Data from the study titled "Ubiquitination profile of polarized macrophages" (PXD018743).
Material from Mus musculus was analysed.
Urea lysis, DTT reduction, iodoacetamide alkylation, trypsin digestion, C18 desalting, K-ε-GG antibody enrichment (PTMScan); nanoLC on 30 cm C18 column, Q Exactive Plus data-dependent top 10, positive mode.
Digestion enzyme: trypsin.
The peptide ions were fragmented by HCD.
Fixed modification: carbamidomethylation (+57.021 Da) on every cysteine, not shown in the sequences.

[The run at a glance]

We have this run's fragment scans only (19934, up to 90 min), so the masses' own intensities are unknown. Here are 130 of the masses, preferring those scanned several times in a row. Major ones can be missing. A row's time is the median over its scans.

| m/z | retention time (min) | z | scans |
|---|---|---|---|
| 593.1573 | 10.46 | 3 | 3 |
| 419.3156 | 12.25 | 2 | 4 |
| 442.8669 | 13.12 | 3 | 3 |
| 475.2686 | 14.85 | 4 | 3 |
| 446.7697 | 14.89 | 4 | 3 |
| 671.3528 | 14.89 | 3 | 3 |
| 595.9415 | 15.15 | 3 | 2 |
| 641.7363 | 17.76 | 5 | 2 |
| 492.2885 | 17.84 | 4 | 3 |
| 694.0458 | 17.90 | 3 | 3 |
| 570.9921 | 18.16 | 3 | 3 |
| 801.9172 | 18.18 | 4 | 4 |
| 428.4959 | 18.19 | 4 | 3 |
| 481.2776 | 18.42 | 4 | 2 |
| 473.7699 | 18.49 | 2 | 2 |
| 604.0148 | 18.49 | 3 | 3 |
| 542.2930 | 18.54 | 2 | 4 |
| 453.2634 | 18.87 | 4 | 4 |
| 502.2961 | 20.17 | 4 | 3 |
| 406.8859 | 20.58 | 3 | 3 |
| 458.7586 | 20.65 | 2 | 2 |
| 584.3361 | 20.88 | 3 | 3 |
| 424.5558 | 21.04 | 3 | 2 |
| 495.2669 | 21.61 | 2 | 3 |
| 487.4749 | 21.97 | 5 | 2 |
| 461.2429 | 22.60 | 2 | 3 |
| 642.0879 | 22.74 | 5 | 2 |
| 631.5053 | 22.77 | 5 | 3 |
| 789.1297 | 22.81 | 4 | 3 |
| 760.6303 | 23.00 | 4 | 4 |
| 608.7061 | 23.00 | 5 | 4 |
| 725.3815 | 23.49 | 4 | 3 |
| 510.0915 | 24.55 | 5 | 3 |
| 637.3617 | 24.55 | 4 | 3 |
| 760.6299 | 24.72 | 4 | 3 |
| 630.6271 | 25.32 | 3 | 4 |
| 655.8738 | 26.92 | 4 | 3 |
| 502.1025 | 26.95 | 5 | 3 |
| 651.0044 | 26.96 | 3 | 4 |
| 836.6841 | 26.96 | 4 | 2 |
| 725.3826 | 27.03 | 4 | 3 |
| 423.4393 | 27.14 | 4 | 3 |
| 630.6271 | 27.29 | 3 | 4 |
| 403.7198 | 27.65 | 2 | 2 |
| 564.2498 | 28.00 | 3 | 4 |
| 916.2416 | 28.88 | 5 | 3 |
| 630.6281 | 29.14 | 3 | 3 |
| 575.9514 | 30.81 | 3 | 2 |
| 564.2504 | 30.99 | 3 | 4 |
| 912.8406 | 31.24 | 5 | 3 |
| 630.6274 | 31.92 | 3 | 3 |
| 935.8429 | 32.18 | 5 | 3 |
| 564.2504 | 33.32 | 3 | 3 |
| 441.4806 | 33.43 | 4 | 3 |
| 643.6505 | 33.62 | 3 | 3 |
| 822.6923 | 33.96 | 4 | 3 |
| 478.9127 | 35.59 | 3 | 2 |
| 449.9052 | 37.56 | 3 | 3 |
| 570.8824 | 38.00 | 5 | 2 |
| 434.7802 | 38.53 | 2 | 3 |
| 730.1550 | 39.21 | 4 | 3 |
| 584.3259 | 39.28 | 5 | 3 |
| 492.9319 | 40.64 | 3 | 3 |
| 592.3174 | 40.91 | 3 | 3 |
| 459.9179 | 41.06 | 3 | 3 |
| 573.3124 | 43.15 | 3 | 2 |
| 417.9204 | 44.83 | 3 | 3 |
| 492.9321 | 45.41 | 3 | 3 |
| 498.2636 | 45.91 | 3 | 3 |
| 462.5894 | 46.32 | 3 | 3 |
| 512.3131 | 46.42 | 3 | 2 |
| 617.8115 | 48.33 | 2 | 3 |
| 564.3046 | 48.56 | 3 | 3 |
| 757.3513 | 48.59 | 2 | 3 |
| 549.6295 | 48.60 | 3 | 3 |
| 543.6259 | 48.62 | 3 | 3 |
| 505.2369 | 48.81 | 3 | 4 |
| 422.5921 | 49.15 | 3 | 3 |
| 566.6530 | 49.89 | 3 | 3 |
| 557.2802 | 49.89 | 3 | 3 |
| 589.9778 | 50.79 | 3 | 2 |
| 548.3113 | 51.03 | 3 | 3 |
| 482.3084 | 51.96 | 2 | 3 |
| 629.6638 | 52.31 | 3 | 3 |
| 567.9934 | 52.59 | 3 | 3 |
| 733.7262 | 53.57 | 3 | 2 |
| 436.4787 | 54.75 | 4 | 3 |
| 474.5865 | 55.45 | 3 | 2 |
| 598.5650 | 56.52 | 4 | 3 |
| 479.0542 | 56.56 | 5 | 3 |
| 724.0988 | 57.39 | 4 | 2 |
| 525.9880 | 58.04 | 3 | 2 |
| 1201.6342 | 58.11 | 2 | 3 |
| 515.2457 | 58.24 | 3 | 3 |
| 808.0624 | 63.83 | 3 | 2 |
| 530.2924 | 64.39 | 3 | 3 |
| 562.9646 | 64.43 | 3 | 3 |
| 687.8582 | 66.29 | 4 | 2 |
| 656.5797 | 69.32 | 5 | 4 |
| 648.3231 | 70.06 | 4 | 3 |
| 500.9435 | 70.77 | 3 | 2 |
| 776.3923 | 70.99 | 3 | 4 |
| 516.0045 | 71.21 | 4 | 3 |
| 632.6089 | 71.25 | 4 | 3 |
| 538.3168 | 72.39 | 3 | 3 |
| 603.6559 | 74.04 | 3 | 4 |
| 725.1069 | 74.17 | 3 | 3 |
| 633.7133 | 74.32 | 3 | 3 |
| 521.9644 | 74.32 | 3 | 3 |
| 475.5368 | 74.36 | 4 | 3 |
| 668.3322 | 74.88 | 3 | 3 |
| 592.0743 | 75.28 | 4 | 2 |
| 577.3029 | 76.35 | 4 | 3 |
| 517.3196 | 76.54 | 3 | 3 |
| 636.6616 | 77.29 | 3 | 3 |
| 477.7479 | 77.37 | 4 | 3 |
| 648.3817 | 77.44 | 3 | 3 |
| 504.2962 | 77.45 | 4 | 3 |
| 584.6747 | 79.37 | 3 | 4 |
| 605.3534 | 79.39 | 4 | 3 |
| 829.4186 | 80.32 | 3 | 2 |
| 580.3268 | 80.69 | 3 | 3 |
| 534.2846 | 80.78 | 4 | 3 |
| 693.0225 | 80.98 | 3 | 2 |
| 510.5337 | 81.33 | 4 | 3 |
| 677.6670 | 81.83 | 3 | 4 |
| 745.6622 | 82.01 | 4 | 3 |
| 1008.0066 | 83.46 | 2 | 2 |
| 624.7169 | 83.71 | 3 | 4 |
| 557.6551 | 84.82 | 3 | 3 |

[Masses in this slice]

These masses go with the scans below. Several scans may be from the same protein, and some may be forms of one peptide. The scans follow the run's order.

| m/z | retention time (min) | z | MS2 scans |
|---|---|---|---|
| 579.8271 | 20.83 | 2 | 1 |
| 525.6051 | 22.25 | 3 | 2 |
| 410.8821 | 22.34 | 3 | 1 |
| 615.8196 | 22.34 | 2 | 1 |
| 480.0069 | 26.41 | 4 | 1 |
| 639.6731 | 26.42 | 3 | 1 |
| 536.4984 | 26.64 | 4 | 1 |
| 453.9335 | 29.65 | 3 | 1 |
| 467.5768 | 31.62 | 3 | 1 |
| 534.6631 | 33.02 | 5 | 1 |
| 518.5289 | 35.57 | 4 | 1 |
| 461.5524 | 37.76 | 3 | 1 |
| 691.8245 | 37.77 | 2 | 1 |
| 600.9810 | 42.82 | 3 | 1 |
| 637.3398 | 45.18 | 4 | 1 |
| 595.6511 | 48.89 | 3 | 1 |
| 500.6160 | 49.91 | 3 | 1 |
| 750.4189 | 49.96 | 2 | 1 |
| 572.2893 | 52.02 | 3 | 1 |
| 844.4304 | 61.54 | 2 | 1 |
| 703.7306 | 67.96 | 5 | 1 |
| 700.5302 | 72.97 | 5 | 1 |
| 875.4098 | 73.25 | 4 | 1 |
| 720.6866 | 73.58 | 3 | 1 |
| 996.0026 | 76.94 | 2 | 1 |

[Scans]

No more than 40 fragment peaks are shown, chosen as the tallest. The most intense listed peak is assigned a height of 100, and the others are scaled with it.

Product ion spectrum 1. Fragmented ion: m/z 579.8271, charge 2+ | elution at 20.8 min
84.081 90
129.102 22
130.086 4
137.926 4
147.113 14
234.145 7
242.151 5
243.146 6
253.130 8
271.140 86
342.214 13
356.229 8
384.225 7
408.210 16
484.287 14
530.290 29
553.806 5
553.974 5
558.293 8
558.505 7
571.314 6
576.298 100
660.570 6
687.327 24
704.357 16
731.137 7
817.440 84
Best hit: VK(gg)LQPASSSK
Probability correct: 99%
Source protein: ADP-ribosylation factor-binding protein GGA2 (Gga2, Q6P5E6)
Fragment matches: [(147.113, "y1"), (234.145, "y2"), (408.210, "y4"), (576.298, "y6"), (704.357, "y7"), (817.440, "y8"), (530.290, "y9^2+"), (342.214, "b2"), (129.102, "y1-H2O"), (130.086, "y1-NH3"), (558.293, "y6-H2O"), (687.327, "y7-NH3"), (571.314, "precursor-NH3^2+"), (242.151, "internal LQ"), (356.229, "internal K(gg)L"), (484.287, "internal K(gg)LQ"), (84.081, "immonium K-NH3")]

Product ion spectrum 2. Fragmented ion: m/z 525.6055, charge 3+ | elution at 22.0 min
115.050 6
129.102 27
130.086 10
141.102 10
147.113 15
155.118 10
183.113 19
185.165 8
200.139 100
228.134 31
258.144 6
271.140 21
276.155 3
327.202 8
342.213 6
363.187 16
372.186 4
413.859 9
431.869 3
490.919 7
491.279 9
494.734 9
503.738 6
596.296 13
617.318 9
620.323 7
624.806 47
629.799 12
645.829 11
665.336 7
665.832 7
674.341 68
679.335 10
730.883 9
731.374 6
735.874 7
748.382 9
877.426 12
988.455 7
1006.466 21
Best hit: NLVK(gg)EEQEKSEK
Probability correct: 99%
Source protein: ADP-ribosylation factor-binding protein GGA2 (Gga2, Q6P5E6)
Fragment matches: [(147.113, "y1"), (276.155, "y2"), (363.187, "y3"), (491.279, "y4"), (620.323, "y5"), (748.382, "y6"), (877.426, "y7"), (1006.466, "y8"), (503.738, "y8^2+"), (624.806, "y9^2+"), (674.341, "y10^2+"), (730.883, "y11^2+"), (228.134, "b2"), (327.202, "b3"), (129.102, "y1-H2O"), (130.086, "y1-NH3"), (258.144, "y2-H2O"), (988.455, "y8-H2O"), (494.734, "y8-H2O^2+"), (665.336, "y10-H2O^2+"), (665.832, "y10-NH3^2+"), (200.139, "a2"), (342.213, "internal VK(gg)"), (372.186, "internal K(gg)E")]

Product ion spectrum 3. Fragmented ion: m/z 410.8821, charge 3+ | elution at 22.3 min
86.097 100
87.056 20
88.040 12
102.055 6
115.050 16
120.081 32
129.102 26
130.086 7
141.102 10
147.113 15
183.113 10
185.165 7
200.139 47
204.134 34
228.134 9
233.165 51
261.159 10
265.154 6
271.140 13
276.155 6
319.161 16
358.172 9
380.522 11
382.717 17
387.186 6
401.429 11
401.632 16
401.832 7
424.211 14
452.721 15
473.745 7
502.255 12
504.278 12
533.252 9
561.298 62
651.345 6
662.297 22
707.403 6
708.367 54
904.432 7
Compared with scan 2, this peptide measures about 344.17 Da lighter. Shared peaks include scan 2's b2, y1 and y2. Moved by the same mass, divided by the ion's charge: that scan's y7 to 533.252 (y4 here), y8 to 662.297 (y5 here), y9^2+ to 452.721 (y6^2+ here), y10^2+ to 502.255 (y7^2+ here).
Best hit: NLVK(gg)EEQEK
Probability correct: 99%
Source protein: ADP-ribosylation factor-binding protein GGA2 (Gga2, Q6P5E6)
Fragment matches: [(147.113, "y1"), (276.155, "y2"), (533.252, "y4"), (662.297, "y5"), (904.432, "y6"), (452.721, "y6^2+"), (502.255, "y7^2+"), (228.134, "b2"), (129.102, "y1-H2O"), (130.086, "y1-NH3"), (387.186, "y3-NH3"), (87.056, "a1"), (200.139, "a2"), (86.097, "immonium L/I"), (102.055, "immonium E")]

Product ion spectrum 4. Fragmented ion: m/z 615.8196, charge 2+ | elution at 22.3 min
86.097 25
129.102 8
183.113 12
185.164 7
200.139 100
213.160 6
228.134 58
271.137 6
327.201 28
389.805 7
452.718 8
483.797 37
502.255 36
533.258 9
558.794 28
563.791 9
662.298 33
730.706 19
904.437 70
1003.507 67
The same neutral mass as scan 3, in a different charge state and at about the same time. The peaks in common include scan 3's b2, y4, y5, y6, y6^2+ and y7^2+.
Best hit: NLVK(gg)EEQEK
Probability correct: 99%
Source protein: ADP-ribosylation factor-binding protein GGA2 (Gga2, Q6P5E6)
Fragment matches: [(533.258, "y4"), (662.298, "y5"), (904.437, "y6"), (452.718, "y6^2+"), (1003.507, "y7"), (502.255, "y7^2+"), (558.794, "y8^2+"), (228.134, "b2"), (327.201, "b3"), (129.102, "y1-H2O"), (200.139, "a2"), (185.164, "internal LV-CO"), (213.160, "internal LV"), (86.097, "immonium L/I")]

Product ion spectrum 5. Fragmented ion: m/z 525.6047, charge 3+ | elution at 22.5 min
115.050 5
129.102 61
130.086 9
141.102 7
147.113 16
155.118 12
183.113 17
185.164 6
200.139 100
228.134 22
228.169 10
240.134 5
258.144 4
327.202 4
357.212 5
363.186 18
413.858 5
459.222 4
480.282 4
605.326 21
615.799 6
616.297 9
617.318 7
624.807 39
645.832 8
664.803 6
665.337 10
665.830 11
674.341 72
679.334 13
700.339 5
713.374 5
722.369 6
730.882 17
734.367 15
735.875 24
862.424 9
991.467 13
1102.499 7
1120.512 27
Same precursor as scan 2. A modification may sit on another residue here, which would move the fragments between the two sites. The peaks in common include scan 2's b2, b3, y1, y3, y9^2+, y10^2+ and y11^2+.
Best hit: NLVKEEQEK(gg)SEK
Probability correct: 99%
Source protein: ADP-ribosylation factor-binding protein GGA2 (Gga2, Q6P5E6)
Fragment matches: [(147.113, "y1"), (363.186, "y3"), (605.326, "y4"), (734.367, "y5"), (862.424, "y6"), (991.467, "y7"), (1120.512, "y8"), (624.807, "y9^2+"), (674.341, "y10^2+"), (730.882, "y11^2+"), (228.134, "b2"), (327.202, "b3"), (129.102, "y1-H2O"), (130.086, "y1-NH3"), (258.144, "y2-H2O"), (1102.499, "y8-H2O"), (615.799, "y9-H2O^2+"), (616.297, "y9-NH3^2+"), (665.337, "y10-H2O^2+"), (665.830, "y10-NH3^2+"), (722.369, "y11-NH3^2+"), (200.139, "a2"), (228.169, "internal VK"), (357.212, "internal VKE"), (459.222, "internal EK(gg)S")]

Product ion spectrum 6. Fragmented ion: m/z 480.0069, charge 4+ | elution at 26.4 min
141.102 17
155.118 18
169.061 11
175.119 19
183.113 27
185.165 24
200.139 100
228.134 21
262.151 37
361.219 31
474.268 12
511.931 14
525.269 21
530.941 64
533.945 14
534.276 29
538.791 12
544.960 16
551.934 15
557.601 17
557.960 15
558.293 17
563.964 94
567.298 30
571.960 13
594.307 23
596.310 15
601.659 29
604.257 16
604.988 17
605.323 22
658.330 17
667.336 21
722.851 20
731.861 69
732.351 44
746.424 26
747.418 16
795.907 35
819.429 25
Best hit: NLVKEEQEKSEK(gg)VSR
Probability correct: 90%
Not ruled out: NLVKEEQEK(gg)SEKVSR [10%]
The site of the modification is ambiguous.
Source protein: ADP-ribosylation factor-binding protein GGA2 (Gga2, Q6P5E6)
Fragment matches (first sequence): [(175.119, "y1"), (262.151, "y2"), (361.219, "y3"), (819.429, "y6"), (474.268, "y7^2+"), (538.791, "y8^2+"), (667.336, "y10^2+"), (731.861, "y11^2+"), (795.907, "y12^2+"), (530.941, "y12^3+"), (563.964, "y13^3+"), (601.659, "y14^3+"), (228.134, "b2"), (594.307, "y9-NH3^2+"), (658.330, "y10-H2O^2+"), (722.851, "y11-H2O^2+"), (200.139, "a2"), (558.293, "internal SEK(gg)V")]

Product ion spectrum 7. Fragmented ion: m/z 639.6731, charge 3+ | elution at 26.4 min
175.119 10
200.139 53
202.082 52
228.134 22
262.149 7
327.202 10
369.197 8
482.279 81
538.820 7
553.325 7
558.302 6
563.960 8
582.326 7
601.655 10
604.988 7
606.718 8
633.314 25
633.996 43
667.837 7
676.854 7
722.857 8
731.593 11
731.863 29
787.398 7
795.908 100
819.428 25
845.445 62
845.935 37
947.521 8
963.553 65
The same neutral mass as scan 6, in a different charge state and at about the same time. Shared peaks include scan 6's b2, y1, y2, y6, y11^2+, y12^2+, y13^3+ and y14^3+.
Best hit: NLVKEEQEKSEK(gg)VSR
Probability correct: 95%
Source protein: ADP-ribosylation factor-binding protein GGA2 (Gga2, Q6P5E6)
Fragment matches: [(175.119, "y1"), (262.149, "y2"), (819.428, "y6"), (947.521, "y7"), (731.863, "y11^2+"), (795.908, "y12^2+"), (845.445, "y13^2+"), (563.960, "y13^3+"), (601.655, "y14^3+"), (228.134, "b2"), (327.202, "b3"), (722.857, "y11-H2O^2+"), (787.398, "y12-NH3^2+"), (200.139, "a2"), (633.996, "precursor-NH3^3+")]

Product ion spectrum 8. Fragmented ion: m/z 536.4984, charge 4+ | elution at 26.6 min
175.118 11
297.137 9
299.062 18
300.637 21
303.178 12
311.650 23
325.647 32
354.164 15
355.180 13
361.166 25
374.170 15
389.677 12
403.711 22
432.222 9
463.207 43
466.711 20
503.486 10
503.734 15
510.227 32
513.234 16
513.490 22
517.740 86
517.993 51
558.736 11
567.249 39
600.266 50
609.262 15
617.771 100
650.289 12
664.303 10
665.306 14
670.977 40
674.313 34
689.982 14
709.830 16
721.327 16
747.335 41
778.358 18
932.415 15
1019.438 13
Best hit: ESK(gg)EHAITNSGQFHCQR
Probability correct: 99%
Source protein: Nck-associated protein 1-like (Nckap1l, Q8K1X4)
Fragment matches: [(175.118, "y1"), (303.178, "y2"), (463.207, "y3"), (600.266, "y4"), (300.637, "y4^2+"), (747.335, "y5"), (374.170, "y5^2+"), (932.415, "y7"), (466.711, "y7^2+"), (1019.438, "y8"), (510.227, "y8^2+"), (567.249, "y9^2+"), (617.771, "y10^2+"), (674.313, "y11^2+"), (709.830, "y12^2+"), (778.358, "y13^2+"), (558.736, "y9-NH3^2+"), (609.262, "y10-NH3^2+"), (665.306, "y11-H2O^2+"), (389.677, "b6-H2O^2+")]

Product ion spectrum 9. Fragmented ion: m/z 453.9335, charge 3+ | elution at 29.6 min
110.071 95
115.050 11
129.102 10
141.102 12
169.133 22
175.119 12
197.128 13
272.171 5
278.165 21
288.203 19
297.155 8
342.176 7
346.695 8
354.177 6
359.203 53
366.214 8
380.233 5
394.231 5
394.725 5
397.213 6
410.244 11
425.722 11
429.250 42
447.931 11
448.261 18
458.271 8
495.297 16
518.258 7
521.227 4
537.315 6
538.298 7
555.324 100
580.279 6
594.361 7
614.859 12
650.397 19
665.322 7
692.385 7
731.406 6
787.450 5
Best hit: QK(gg)ALLHPVPSR
Probability correct: 99%
Source protein: Elongator complex protein 5 (Elp5, Q99L85)
Fragment matches: [(175.119, "y1"), (359.203, "y3"), (458.271, "y4"), (692.385, "y6"), (346.695, "y6^2+"), (495.297, "y9^2+"), (555.324, "b4"), (278.165, "b4^2+"), (342.176, "y3-NH3"), (354.177, "b2-NH3"), (537.315, "b4-H2O"), (538.298, "b4-NH3"), (650.397, "b5-H2O"), (787.450, "b6-H2O"), (394.231, "b6-H2O^2+"), (394.725, "b6-NH3^2+"), (447.931, "precursor-H2O^3+"), (448.261, "precursor-NH3^3+"), (169.133, "internal PV-CO"), (197.128, "internal PV"), (110.071, "immonium H")]

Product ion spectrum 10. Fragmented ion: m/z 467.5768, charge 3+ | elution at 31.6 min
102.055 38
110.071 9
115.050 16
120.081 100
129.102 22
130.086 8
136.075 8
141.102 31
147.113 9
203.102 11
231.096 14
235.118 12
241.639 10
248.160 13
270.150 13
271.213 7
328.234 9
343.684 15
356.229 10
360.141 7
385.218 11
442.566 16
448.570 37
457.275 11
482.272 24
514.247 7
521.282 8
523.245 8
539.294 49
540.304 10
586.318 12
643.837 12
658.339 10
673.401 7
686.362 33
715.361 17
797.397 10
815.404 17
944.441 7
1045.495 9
Best hit: K(gg)LTEEFGPHTK
Probability correct: 99%
Source protein: Nck-associated protein 1-like (Nckap1l, Q8K1X4)
Fragment matches: [(147.113, "y1"), (248.160, "y2"), (385.218, "y3"), (482.272, "y4"), (241.639, "y4^2+"), (539.294, "y5"), (270.150, "y5^2+"), (686.362, "y6"), (343.684, "y6^2+"), (815.404, "y7"), (944.441, "y8"), (1045.495, "y9"), (523.245, "y9^2+"), (356.229, "b2"), (457.275, "b3"), (586.318, "b4"), (715.361, "b5"), (129.102, "y1-H2O"), (130.086, "y1-NH3"), (521.282, "y5-H2O"), (797.397, "y7-H2O"), (514.247, "y9-H2O^2+"), (328.234, "a2"), (203.102, "internal TE-CO"), (231.096, "internal TE"), (235.118, "internal PH"), (360.141, "internal TEE"), (102.055, "immonium E"), (110.071, "immonium H"), (120.081, "immonium F")]

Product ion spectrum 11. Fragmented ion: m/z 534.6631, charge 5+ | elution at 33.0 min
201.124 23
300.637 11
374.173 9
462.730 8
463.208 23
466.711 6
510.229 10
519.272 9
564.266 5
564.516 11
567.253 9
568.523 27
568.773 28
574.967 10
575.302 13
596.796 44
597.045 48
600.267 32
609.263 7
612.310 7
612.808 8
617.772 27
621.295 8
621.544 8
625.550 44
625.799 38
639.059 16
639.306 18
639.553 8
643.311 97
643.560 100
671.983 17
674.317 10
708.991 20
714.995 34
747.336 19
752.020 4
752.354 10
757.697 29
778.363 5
Best hit: VADIK(gg)ESKEHAITNSGQFHCQR
Probability correct: 45%
Not ruled out: VADIKESK(gg)EHAITNSGQFHCQR [45%]
The site of the modification is ambiguous.
Source protein: Nck-associated protein 1-like (Nckap1l, Q8K1X4)
Fragment matches (first sequence): [(463.208, "y3"), (600.267, "y4"), (300.637, "y4^2+"), (747.336, "y5"), (374.173, "y5^2+"), (466.711, "y7^2+"), (510.229, "y8^2+"), (567.253, "y9^2+"), (617.772, "y10^2+"), (674.317, "y11^2+"), (778.363, "y13^2+"), (757.697, "y18^3+"), (609.263, "y10-NH3^2+")]

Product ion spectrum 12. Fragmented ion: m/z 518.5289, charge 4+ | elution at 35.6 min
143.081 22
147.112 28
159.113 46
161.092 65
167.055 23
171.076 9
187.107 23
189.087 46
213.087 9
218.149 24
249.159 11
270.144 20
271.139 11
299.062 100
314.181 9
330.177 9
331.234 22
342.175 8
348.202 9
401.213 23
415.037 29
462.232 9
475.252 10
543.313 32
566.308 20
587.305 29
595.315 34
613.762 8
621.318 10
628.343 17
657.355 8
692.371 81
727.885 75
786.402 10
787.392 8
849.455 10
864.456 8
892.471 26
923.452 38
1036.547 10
Best hit: TSVSK(gg)APLHLHENPDLAK
Probability correct: 99%
Source protein: Nck-associated protein 1-like (Nckap1l, Q8K1X4)
Fragment matches: [(147.112, "y1"), (218.149, "y2"), (331.234, "y3"), (543.313, "y5"), (657.355, "y6"), (786.402, "y7"), (923.452, "y8"), (462.232, "y8^2+"), (1036.547, "y9"), (587.305, "y10^2+"), (692.371, "y12^2+"), (727.885, "y13^2+"), (566.308, "y14^3+"), (892.471, "y15^2+"), (595.315, "y15^3+"), (628.343, "y16^3+"), (189.087, "b2"), (171.076, "b2-H2O"), (270.144, "b3-H2O"), (161.092, "a2"), (159.113, "internal SV-CO"), (187.107, "internal SV"), (213.087, "internal PD"), (314.181, "internal K(gg)A"), (330.177, "internal SK(gg)"), (348.202, "internal PLH"), (401.213, "internal SK(gg)A")]

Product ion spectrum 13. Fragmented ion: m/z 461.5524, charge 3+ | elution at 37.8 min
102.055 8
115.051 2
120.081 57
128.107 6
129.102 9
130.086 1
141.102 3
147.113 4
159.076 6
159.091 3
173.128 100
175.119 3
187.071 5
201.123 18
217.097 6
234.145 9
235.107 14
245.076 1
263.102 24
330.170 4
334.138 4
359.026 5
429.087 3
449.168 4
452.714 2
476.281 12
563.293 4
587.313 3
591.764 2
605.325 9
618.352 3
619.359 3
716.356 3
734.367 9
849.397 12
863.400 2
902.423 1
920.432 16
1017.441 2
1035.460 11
Best hit: SIFDADEEK(gg)SK
Probability correct: 99%
Source protein: ADP-ribosylation factor-binding protein GGA2 (Gga2, Q6P5E6)
Fragment matches: [(147.113, "y1"), (234.145, "y2"), (476.281, "y3"), (605.325, "y4"), (734.367, "y5"), (849.397, "y6"), (920.432, "y7"), (1035.460, "y8"), (591.764, "y9^2+"), (201.123, "b2"), (129.102, "y1-H2O"), (130.086, "y1-NH3"), (587.313, "y4-H2O"), (716.356, "y5-H2O"), (902.423, "y7-H2O"), (1017.441, "y8-H2O"), (173.128, "a2"), (159.076, "internal DA-CO"), (187.071, "internal DA"), (235.107, "internal FD-CO"), (245.076, "internal DE"), (263.102, "internal FD"), (334.138, "internal FDA"), (449.168, "internal FDAD"), (102.055, "immonium E"), (120.081, "immonium F")]

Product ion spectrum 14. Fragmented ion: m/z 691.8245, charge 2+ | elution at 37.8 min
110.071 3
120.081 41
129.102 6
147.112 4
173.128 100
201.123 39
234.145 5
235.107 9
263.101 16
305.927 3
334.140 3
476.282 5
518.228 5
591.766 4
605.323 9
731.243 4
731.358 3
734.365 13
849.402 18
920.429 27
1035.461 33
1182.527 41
The same neutral mass as scan 13, at another charge and at about the same time. The peaks in common include scan 13's y2, y3, y4, y5, y6, y7, y8 and y9^2+.
Best hit: SIFDADEEK(gg)SK
Probability correct: 99%
Source protein: ADP-ribosylation factor-binding protein GGA2 (Gga2, Q6P5E6)
Fragment matches: [(147.112, "y1"), (234.145, "y2"), (476.282, "y3"), (605.323, "y4"), (734.365, "y5"), (849.402, "y6"), (920.429, "y7"), (1035.461, "y8"), (518.228, "y8^2+"), (1182.527, "y9"), (591.766, "y9^2+"), (201.123, "b2"), (129.102, "y1-H2O"), (173.128, "a2"), (235.107, "internal FD-CO"), (263.101, "internal FD"), (334.140, "internal FDA"), (120.081, "immonium F")]

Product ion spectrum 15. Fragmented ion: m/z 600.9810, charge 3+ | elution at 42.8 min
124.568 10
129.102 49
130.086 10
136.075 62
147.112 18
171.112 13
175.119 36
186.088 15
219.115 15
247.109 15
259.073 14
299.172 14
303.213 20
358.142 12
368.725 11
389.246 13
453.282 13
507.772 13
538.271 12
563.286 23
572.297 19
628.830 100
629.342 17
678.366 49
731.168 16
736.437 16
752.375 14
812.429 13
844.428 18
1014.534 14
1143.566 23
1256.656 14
Best hit: LGQM(ox)VLEYDHPLK(gg)K
Probability correct: 99%
Source protein: Nck-associated protein 1-like (Nckap1l, Q8K1X4)
Fragment matches: [(147.112, "y1"), (389.246, "y2"), (736.437, "y5"), (368.725, "y5^2+"), (1014.534, "y7"), (507.772, "y7^2+"), (1143.566, "y8"), (572.297, "y8^2+"), (1256.656, "y9"), (628.830, "y9^2+"), (678.366, "y10^2+"), (844.428, "y13^2+"), (171.112, "b2"), (299.172, "b3"), (129.102, "y1-H2O"), (130.086, "y1-NH3"), (563.286, "y8-H2O^2+"), (812.429, "y13-CH4SO^2+"), (186.088, "internal GQ"), (219.115, "internal M(ox)V-CO"), (247.109, "internal M(ox)V"), (453.282, "internal PLK(gg)"), (136.075, "immonium Y")]

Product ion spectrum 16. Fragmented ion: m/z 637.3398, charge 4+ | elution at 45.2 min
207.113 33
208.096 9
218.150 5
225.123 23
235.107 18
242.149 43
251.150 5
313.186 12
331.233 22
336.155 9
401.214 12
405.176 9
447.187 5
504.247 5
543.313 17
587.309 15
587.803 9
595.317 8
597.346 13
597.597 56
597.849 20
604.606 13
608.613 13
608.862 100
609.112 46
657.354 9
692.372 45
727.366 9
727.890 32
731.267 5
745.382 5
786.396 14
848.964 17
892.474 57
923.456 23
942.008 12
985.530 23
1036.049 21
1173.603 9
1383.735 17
Compared with scan 12, this peptide measures about 475.24 Da heavier. Recurring here: scan 12's y6, y7, y8, y10^2+, y12^2+, y13^2+, y15^2+ and y15^3+.
Best hit: LQAYTSVSK(gg)APLHLHENPDLAK
Probability correct: 99%
Source protein: Nck-associated protein 1-like (Nckap1l, Q8K1X4)
Fragment matches: [(218.150, "y2"), (331.233, "y3"), (543.313, "y5"), (657.354, "y6"), (786.396, "y7"), (923.456, "y8"), (1173.603, "y10"), (587.309, "y10^2+"), (1383.735, "y12"), (692.372, "y12^2+"), (727.890, "y13^2+"), (848.964, "y14^2+"), (892.474, "y15^2+"), (595.317, "y15^3+"), (942.008, "y16^2+"), (985.530, "y17^2+"), (1036.049, "y18^2+"), (745.382, "y19^3+"), (242.149, "b2"), (313.186, "b3"), (225.123, "b2-NH3"), (207.113, "internal AY-CO"), (235.107, "internal AY"), (251.150, "internal LH"), (336.155, "internal AYT"), (401.214, "internal SK(gg)A")]

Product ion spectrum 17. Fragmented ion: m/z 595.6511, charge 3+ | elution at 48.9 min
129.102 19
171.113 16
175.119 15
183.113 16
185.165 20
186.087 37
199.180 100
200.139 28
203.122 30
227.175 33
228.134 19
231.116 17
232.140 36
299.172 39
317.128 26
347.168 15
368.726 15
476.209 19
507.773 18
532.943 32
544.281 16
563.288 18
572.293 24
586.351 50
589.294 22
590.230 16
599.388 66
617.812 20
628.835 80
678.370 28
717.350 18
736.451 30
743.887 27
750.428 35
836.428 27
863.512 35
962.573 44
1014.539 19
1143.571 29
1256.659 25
Relative to scan 15, the neutral mass is about 15.99 Da lighter. Shared peaks include that scan's y5^2+, y7, y7^2+, y8, y8^2+, y9, y9^2+ and y10^2+. Moved by the same mass, divided by the ion's charge: that scan's y13^2+ to 836.428.
Best hit: LGQMVLEYDHPLK(gg)K
Probability correct: 75%
Not ruled out: LGQMVLEYDHPLKK(gg) [25%]
The site of the modification is ambiguous.
Source protein: Nck-associated protein 1-like (Nckap1l, Q8K1X4)
Fragment matches (first sequence): [(599.388, "y4"), (736.451, "y5"), (368.726, "y5^2+"), (1014.539, "y7"), (507.773, "y7^2+"), (1143.571, "y8"), (572.293, "y8^2+"), (1256.659, "y9"), (628.835, "y9^2+"), (678.370, "y10^2+"), (743.887, "y11^2+"), (836.428, "y13^2+"), (171.113, "b2"), (299.172, "b3"), (129.102, "y1-H2O"), (563.288, "y8-H2O^2+"), (317.128, "internal GQM")]

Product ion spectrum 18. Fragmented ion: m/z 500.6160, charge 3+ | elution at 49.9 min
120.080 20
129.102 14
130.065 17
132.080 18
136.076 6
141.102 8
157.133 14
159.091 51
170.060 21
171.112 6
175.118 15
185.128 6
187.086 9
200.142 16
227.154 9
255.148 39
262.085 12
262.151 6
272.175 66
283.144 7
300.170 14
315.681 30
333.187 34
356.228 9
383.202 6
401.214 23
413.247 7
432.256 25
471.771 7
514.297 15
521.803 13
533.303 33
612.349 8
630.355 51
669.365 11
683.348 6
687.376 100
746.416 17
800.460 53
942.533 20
Best hit: WLSAK(gg)LGPTVASR
Probability correct: 99%
Source protein: WD repeat-containing protein 81 (Wdr81, Q5ND34)
Fragment matches: [(175.118, "y1"), (262.151, "y2"), (333.187, "y3"), (432.256, "y4"), (533.303, "y5"), (630.355, "y6"), (315.681, "y6^2+"), (687.376, "y7"), (800.460, "y8"), (521.803, "y9^2+"), (300.170, "b2"), (612.349, "y6-H2O"), (669.365, "y7-H2O"), (683.348, "b5-NH3"), (272.175, "a2"), (171.112, "internal LG"), (356.228, "internal K(gg)L"), (383.202, "internal SAK(gg)-H2O"), (401.214, "internal SAK(gg)"), (413.247, "internal K(gg)LG"), (514.297, "internal LSAK(gg)"), (159.091, "immonium W")]

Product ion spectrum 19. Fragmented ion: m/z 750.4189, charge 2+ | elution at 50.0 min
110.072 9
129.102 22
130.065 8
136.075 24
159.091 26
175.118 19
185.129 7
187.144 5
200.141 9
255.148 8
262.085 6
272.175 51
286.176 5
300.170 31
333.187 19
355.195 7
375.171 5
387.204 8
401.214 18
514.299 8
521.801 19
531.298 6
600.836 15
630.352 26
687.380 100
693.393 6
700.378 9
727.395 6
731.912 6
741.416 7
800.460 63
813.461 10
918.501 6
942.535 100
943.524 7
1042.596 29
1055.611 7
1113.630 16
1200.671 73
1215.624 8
The same neutral mass as scan 18, at another charge and at about the same time. The peaks in common include scan 18's b2, y1, y3, y6, y7, y8 and y9^2+.
Best hit: WLSAK(gg)LGPTVASR
Probability correct: 99%
Source protein: WD repeat-containing protein 81 (Wdr81, Q5ND34)
Fragment matches: [(175.118, "y1"), (333.187, "y3"), (630.352, "y6"), (687.380, "y7"), (800.460, "y8"), (1042.596, "y9"), (521.801, "y9^2+"), (1113.630, "y10"), (1200.671, "y11"), (600.836, "y11^2+"), (300.170, "b2"), (387.204, "b3"), (700.378, "b5"), (813.461, "b6"), (272.175, "a2"), (741.416, "precursor-H2O^2+"), (355.195, "internal GPTV"), (401.214, "internal SAK(gg)"), (514.299, "internal LSAK(gg)"), (159.091, "immonium W")]

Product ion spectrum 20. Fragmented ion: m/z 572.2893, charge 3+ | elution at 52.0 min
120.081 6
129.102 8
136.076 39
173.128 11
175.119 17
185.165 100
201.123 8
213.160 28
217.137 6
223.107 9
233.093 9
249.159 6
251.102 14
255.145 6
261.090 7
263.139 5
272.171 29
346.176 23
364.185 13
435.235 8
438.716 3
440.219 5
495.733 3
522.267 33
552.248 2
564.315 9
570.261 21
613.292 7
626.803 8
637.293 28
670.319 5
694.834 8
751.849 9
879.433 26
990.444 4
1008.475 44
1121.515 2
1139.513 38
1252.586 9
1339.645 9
Best hit: VIYSLMEK(gg)DSYPR
Probability correct: 99%
Source protein: Regulator of G-protein signaling 1 (Rgs1, Q9JL25)
Fragment matches: [(175.119, "y1"), (272.171, "y2"), (435.235, "y3"), (522.267, "y4"), (637.293, "y5"), (879.433, "y6"), (440.219, "y6^2+"), (1008.475, "y7"), (1139.513, "y8"), (570.261, "y8^2+"), (626.803, "y9^2+"), (670.319, "y10^2+"), (751.849, "y11^2+"), (213.160, "b2"), (255.145, "y2-NH3"), (495.733, "y7-H2O^2+"), (185.165, "a2"), (173.128, "internal SL-CO"), (201.123, "internal SL"), (223.107, "internal YS-CO"), (233.093, "internal YS-H2O"), (251.102, "internal YS"), (261.090, "internal ME"), (346.176, "internal IYS-H2O"), (364.185, "internal IYS"), (136.076, "immonium Y")]

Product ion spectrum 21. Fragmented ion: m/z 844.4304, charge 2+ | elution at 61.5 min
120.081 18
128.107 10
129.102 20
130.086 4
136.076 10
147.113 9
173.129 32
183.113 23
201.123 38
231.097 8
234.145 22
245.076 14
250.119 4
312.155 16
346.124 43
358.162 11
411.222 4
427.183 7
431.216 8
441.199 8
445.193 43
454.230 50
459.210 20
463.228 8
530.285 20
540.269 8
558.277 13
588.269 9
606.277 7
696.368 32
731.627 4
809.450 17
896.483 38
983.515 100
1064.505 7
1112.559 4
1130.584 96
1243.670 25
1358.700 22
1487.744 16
Best hit: VTEDLFSSLK(gg)GYSK
Probability correct: 99%
Source protein: Nck-associated protein 1-like (Nckap1l, Q8K1X4)
Fragment matches: [(147.113, "y1"), (234.145, "y2"), (454.230, "y4"), (696.368, "y5"), (809.450, "y6"), (896.483, "y7"), (983.515, "y8"), (1130.584, "y9"), (1243.670, "y10"), (1358.700, "y11"), (1487.744, "y12"), (201.123, "b2"), (445.193, "b4"), (558.277, "b5"), (129.102, "y1-H2O"), (130.086, "y1-NH3"), (183.113, "b2-H2O"), (312.155, "b3-H2O"), (427.183, "b4-H2O"), (540.269, "b5-H2O"), (173.129, "a2"), (530.285, "a5"), (231.097, "internal TE"), (245.076, "internal ED"), (346.124, "internal TED"), (358.162, "internal EDL"), (459.210, "internal TEDL"), (463.228, "internal K(gg)GY"), (120.081, "immonium F"), (136.076, "immonium Y")]

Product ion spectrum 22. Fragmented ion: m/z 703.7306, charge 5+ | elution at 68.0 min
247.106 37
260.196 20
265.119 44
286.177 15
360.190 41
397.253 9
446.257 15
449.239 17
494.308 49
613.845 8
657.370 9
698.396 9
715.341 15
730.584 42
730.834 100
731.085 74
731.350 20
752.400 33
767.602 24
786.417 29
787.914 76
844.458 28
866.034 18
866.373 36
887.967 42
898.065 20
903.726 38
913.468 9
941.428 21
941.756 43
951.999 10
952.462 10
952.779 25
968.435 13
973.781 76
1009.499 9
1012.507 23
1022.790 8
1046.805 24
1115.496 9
Best hit: YTIAFPLICAHFVHCVHEM(ox)CPEEYPHLK
Probability correct: 90%
Source protein: Nck-associated protein 1-like (Nckap1l, Q8K1X4)
Fragment matches: [(260.196, "y2"), (397.253, "y3"), (494.308, "y4"), (657.370, "y5"), (786.417, "y6"), (1012.507, "y8"), (866.034, "y20^3+"), (903.726, "y21^3+"), (941.428, "y22^3+"), (973.781, "y23^3+"), (1022.790, "y24^3+"), (265.119, "b2"), (449.239, "b4"), (247.106, "b2-H2O"), (360.190, "b3-H2O"), (286.177, "internal TIA"), (866.373, "y20^3+ M+1"), (941.756, "y22^3+ M+1")]

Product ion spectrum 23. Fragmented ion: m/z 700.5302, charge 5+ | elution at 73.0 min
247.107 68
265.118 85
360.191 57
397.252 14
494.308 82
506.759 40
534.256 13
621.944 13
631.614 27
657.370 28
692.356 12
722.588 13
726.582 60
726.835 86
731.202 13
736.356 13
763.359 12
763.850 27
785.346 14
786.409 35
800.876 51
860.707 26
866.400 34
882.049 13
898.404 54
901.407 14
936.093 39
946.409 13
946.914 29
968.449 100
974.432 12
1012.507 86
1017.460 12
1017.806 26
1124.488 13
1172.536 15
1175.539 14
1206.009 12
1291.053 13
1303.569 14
Relative to scan 22, this peptide measures about 16.00 Da lighter. The peaks in common include scan 22's b2, y3, y4, y5, y6 and y8. Moved by the same mass, divided by the ion's charge: that scan's y20^3+ to 860.707, y21^3+ to 898.404, y22^3+ to 936.093, y23^3+ to 968.449, y24^3+ to 1017.460.
Best hit: YTIAFPLICAHFVHCVHEMCPEEYPHLK
Probability correct: 99%
Source protein: Nck-associated protein 1-like (Nckap1l, Q8K1X4)
Fragment matches: [(397.252, "y3"), (494.308, "y4"), (657.370, "y5"), (786.409, "y6"), (1012.507, "y8"), (506.759, "y8^2+"), (1172.536, "y9"), (1303.569, "y10"), (785.346, "y12^2+"), (860.707, "y20^3+"), (898.404, "y21^3+"), (936.093, "y22^3+"), (968.449, "y23^3+"), (1017.460, "y24^3+"), (265.118, "b2"), (974.432, "y15-H2O^2+"), (247.107, "b2-H2O"), (360.191, "b3-H2O"), (692.356, "internal PLICAH")]

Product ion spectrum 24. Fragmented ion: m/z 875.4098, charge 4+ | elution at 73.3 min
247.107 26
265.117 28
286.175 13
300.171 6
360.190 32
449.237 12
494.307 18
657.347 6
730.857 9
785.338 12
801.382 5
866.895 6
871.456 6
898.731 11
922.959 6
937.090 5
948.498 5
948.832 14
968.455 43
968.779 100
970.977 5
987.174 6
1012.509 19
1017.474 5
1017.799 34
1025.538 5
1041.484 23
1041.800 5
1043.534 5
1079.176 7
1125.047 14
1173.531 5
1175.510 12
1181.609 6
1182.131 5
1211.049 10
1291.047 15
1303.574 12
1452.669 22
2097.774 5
Same neutral mass as scan 23, at another charge and at about the same time. Recurring here: scan 23's b2, y4, y8, y10, y12^2+, y23^3+ and y24^3+.
Best hit: YTIAFPLICAHFVHCVHEMCPEEYPHLK
Probability correct: 90%
Source protein: Nck-associated protein 1-like (Nckap1l, Q8K1X4)
Fragment matches: [(494.307, "y4"), (1012.509, "y8"), (1303.574, "y10"), (785.338, "y12^2+"), (968.455, "y23^3+"), (1017.474, "y24^3+"), (265.117, "b2"), (449.237, "b4"), (247.107, "b2-H2O"), (360.190, "b3-H2O"), (286.175, "internal TIA")]

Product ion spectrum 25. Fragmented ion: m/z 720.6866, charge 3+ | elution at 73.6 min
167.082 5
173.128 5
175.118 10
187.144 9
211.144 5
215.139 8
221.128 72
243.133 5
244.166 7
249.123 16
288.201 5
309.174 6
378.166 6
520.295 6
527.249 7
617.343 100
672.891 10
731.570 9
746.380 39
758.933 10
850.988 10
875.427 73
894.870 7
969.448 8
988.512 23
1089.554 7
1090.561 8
Best hit: TFEK(gg)MFATTLEEPTMLR selected as M+1
Probability correct: 99%
Source protein: Nck-associated protein 1-like (Nckap1l, Q8K1X4)
Fragment matches: [(175.118, "y1"), (288.201, "y2"), (520.295, "y4"), (617.343, "y5"), (309.174, "y5^2+"), (746.380, "y6"), (875.427, "y7"), (988.512, "y8"), (1089.554, "y9"), (249.123, "b2"), (378.166, "b3"), (969.448, "b7"), (221.128, "a2"), (187.144, "internal TL-CO"), (215.139, "internal TL"), (243.133, "internal LE"), (1090.561, "y9 M+1")]

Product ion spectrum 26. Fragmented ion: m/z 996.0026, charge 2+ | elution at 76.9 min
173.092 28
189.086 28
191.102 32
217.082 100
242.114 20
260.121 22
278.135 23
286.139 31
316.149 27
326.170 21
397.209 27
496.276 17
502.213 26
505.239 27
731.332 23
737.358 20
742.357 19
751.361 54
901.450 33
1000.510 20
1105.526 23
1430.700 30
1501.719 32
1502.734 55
Best hit: SEVGEVK(gg)DFPDLAVLSTA
Probability correct: 90%
Source protein: ADP-ribosylation factor-binding protein GGA2 (Gga2, Q6P5E6)
Fragment matches: [(191.102, "y2"), (278.135, "y3"), (217.082, "b2"), (316.149, "b3"), (502.213, "b5"), (1105.526, "b9"), (1430.700, "b12"), (1501.719, "b13"), (751.361, "b13^2+"), (173.092, "y2-H2O"), (260.121, "y3-H2O"), (742.357, "b13-H2O^2+"), (189.086, "a2"), (286.139, "internal EVG"), (326.170, "internal PDL"), (397.209, "internal PDLA"), (496.276, "internal PDLAV"), (505.239, "internal K(gg)DF"), (1502.734, "b13 M+1")]

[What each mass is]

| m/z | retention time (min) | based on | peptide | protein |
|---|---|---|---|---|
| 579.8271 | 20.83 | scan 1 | VK(gg)LQPASSSK | Gga2 |
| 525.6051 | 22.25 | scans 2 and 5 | NLVK(gg)EEQEKSEK | Gga2 |
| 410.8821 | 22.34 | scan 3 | NLVK(gg)EEQEK | Gga2 |
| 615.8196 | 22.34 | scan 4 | NLVK(gg)EEQEK | Gga2 |
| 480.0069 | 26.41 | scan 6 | NLVKEEQEKSEK(gg)VSR (site uncertain) | Gga2 |
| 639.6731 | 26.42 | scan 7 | NLVKEEQEKSEK(gg)VSR | Gga2 |
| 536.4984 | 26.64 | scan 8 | ESK(gg)EHAITNSGQFHCQR | Nckap1l |
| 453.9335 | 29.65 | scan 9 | QK(gg)ALLHPVPSR | Elp5 |
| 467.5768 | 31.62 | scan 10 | K(gg)LTEEFGPHTK | Nckap1l |
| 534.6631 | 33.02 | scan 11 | VADIK(gg)ESKEHAITNSGQFHCQR (site uncertain) | Nckap1l |
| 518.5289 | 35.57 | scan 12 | TSVSK(gg)APLHLHENPDLAK | Nckap1l |
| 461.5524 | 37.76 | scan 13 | SIFDADEEK(gg)SK | Gga2 |
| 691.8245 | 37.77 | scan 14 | SIFDADEEK(gg)SK | Gga2 |
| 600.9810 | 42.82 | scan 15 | LGQM(ox)VLEYDHPLK(gg)K | Nckap1l |
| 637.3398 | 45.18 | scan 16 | LQAYTSVSK(gg)APLHLHENPDLAK | Nckap1l |
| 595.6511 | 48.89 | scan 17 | LGQMVLEYDHPLK(gg)K (site uncertain) | Nckap1l |
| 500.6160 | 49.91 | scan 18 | WLSAK(gg)LGPTVASR | Wdr81 |
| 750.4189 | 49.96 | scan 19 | WLSAK(gg)LGPTVASR | Wdr81 |
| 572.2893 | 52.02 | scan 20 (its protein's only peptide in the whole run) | VIYSLMEK(gg)DSYPR | Rgs1 (rests on one peptide) |
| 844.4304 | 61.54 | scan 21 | VTEDLFSSLK(gg)GYSK | Nckap1l |
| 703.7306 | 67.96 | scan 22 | YTIAFPLICAHFVHCVHEM(ox)CPEEYPHLK | Nckap1l |
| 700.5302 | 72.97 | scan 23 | YTIAFPLICAHFVHCVHEMCPEEYPHLK | Nckap1l |
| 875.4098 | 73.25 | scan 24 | YTIAFPLICAHFVHCVHEMCPEEYPHLK | Nckap1l |
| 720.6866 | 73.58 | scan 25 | TFEK(gg)MFATTLEEPTMLR selected as M+1 | Nckap1l |
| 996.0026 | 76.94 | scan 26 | SEVGEVK(gg)DFPDLAVLSTA | Gga2 |

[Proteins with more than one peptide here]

- Scans 1, 2, 3, 4, 5, 6, 7, 13, 14 and 26: 6 peptides of ADP-ribosylation factor-binding protein GGA2 (Gga2, Q6P5E6). These scans cover residues 185-195, 218-232, 534-543 and 586-603 of its 603 residues.
- Scans 8, 10, 11, 12, 15, 16, 17, 21, 22, 23, 24 and 25: 9 peptides of Nck-associated protein 1-like (Nckap1l, Q8K1X4). These scans cover residues 176-199, 304-317, 319-340, 492-513 and 547-591 of its 1134 residues.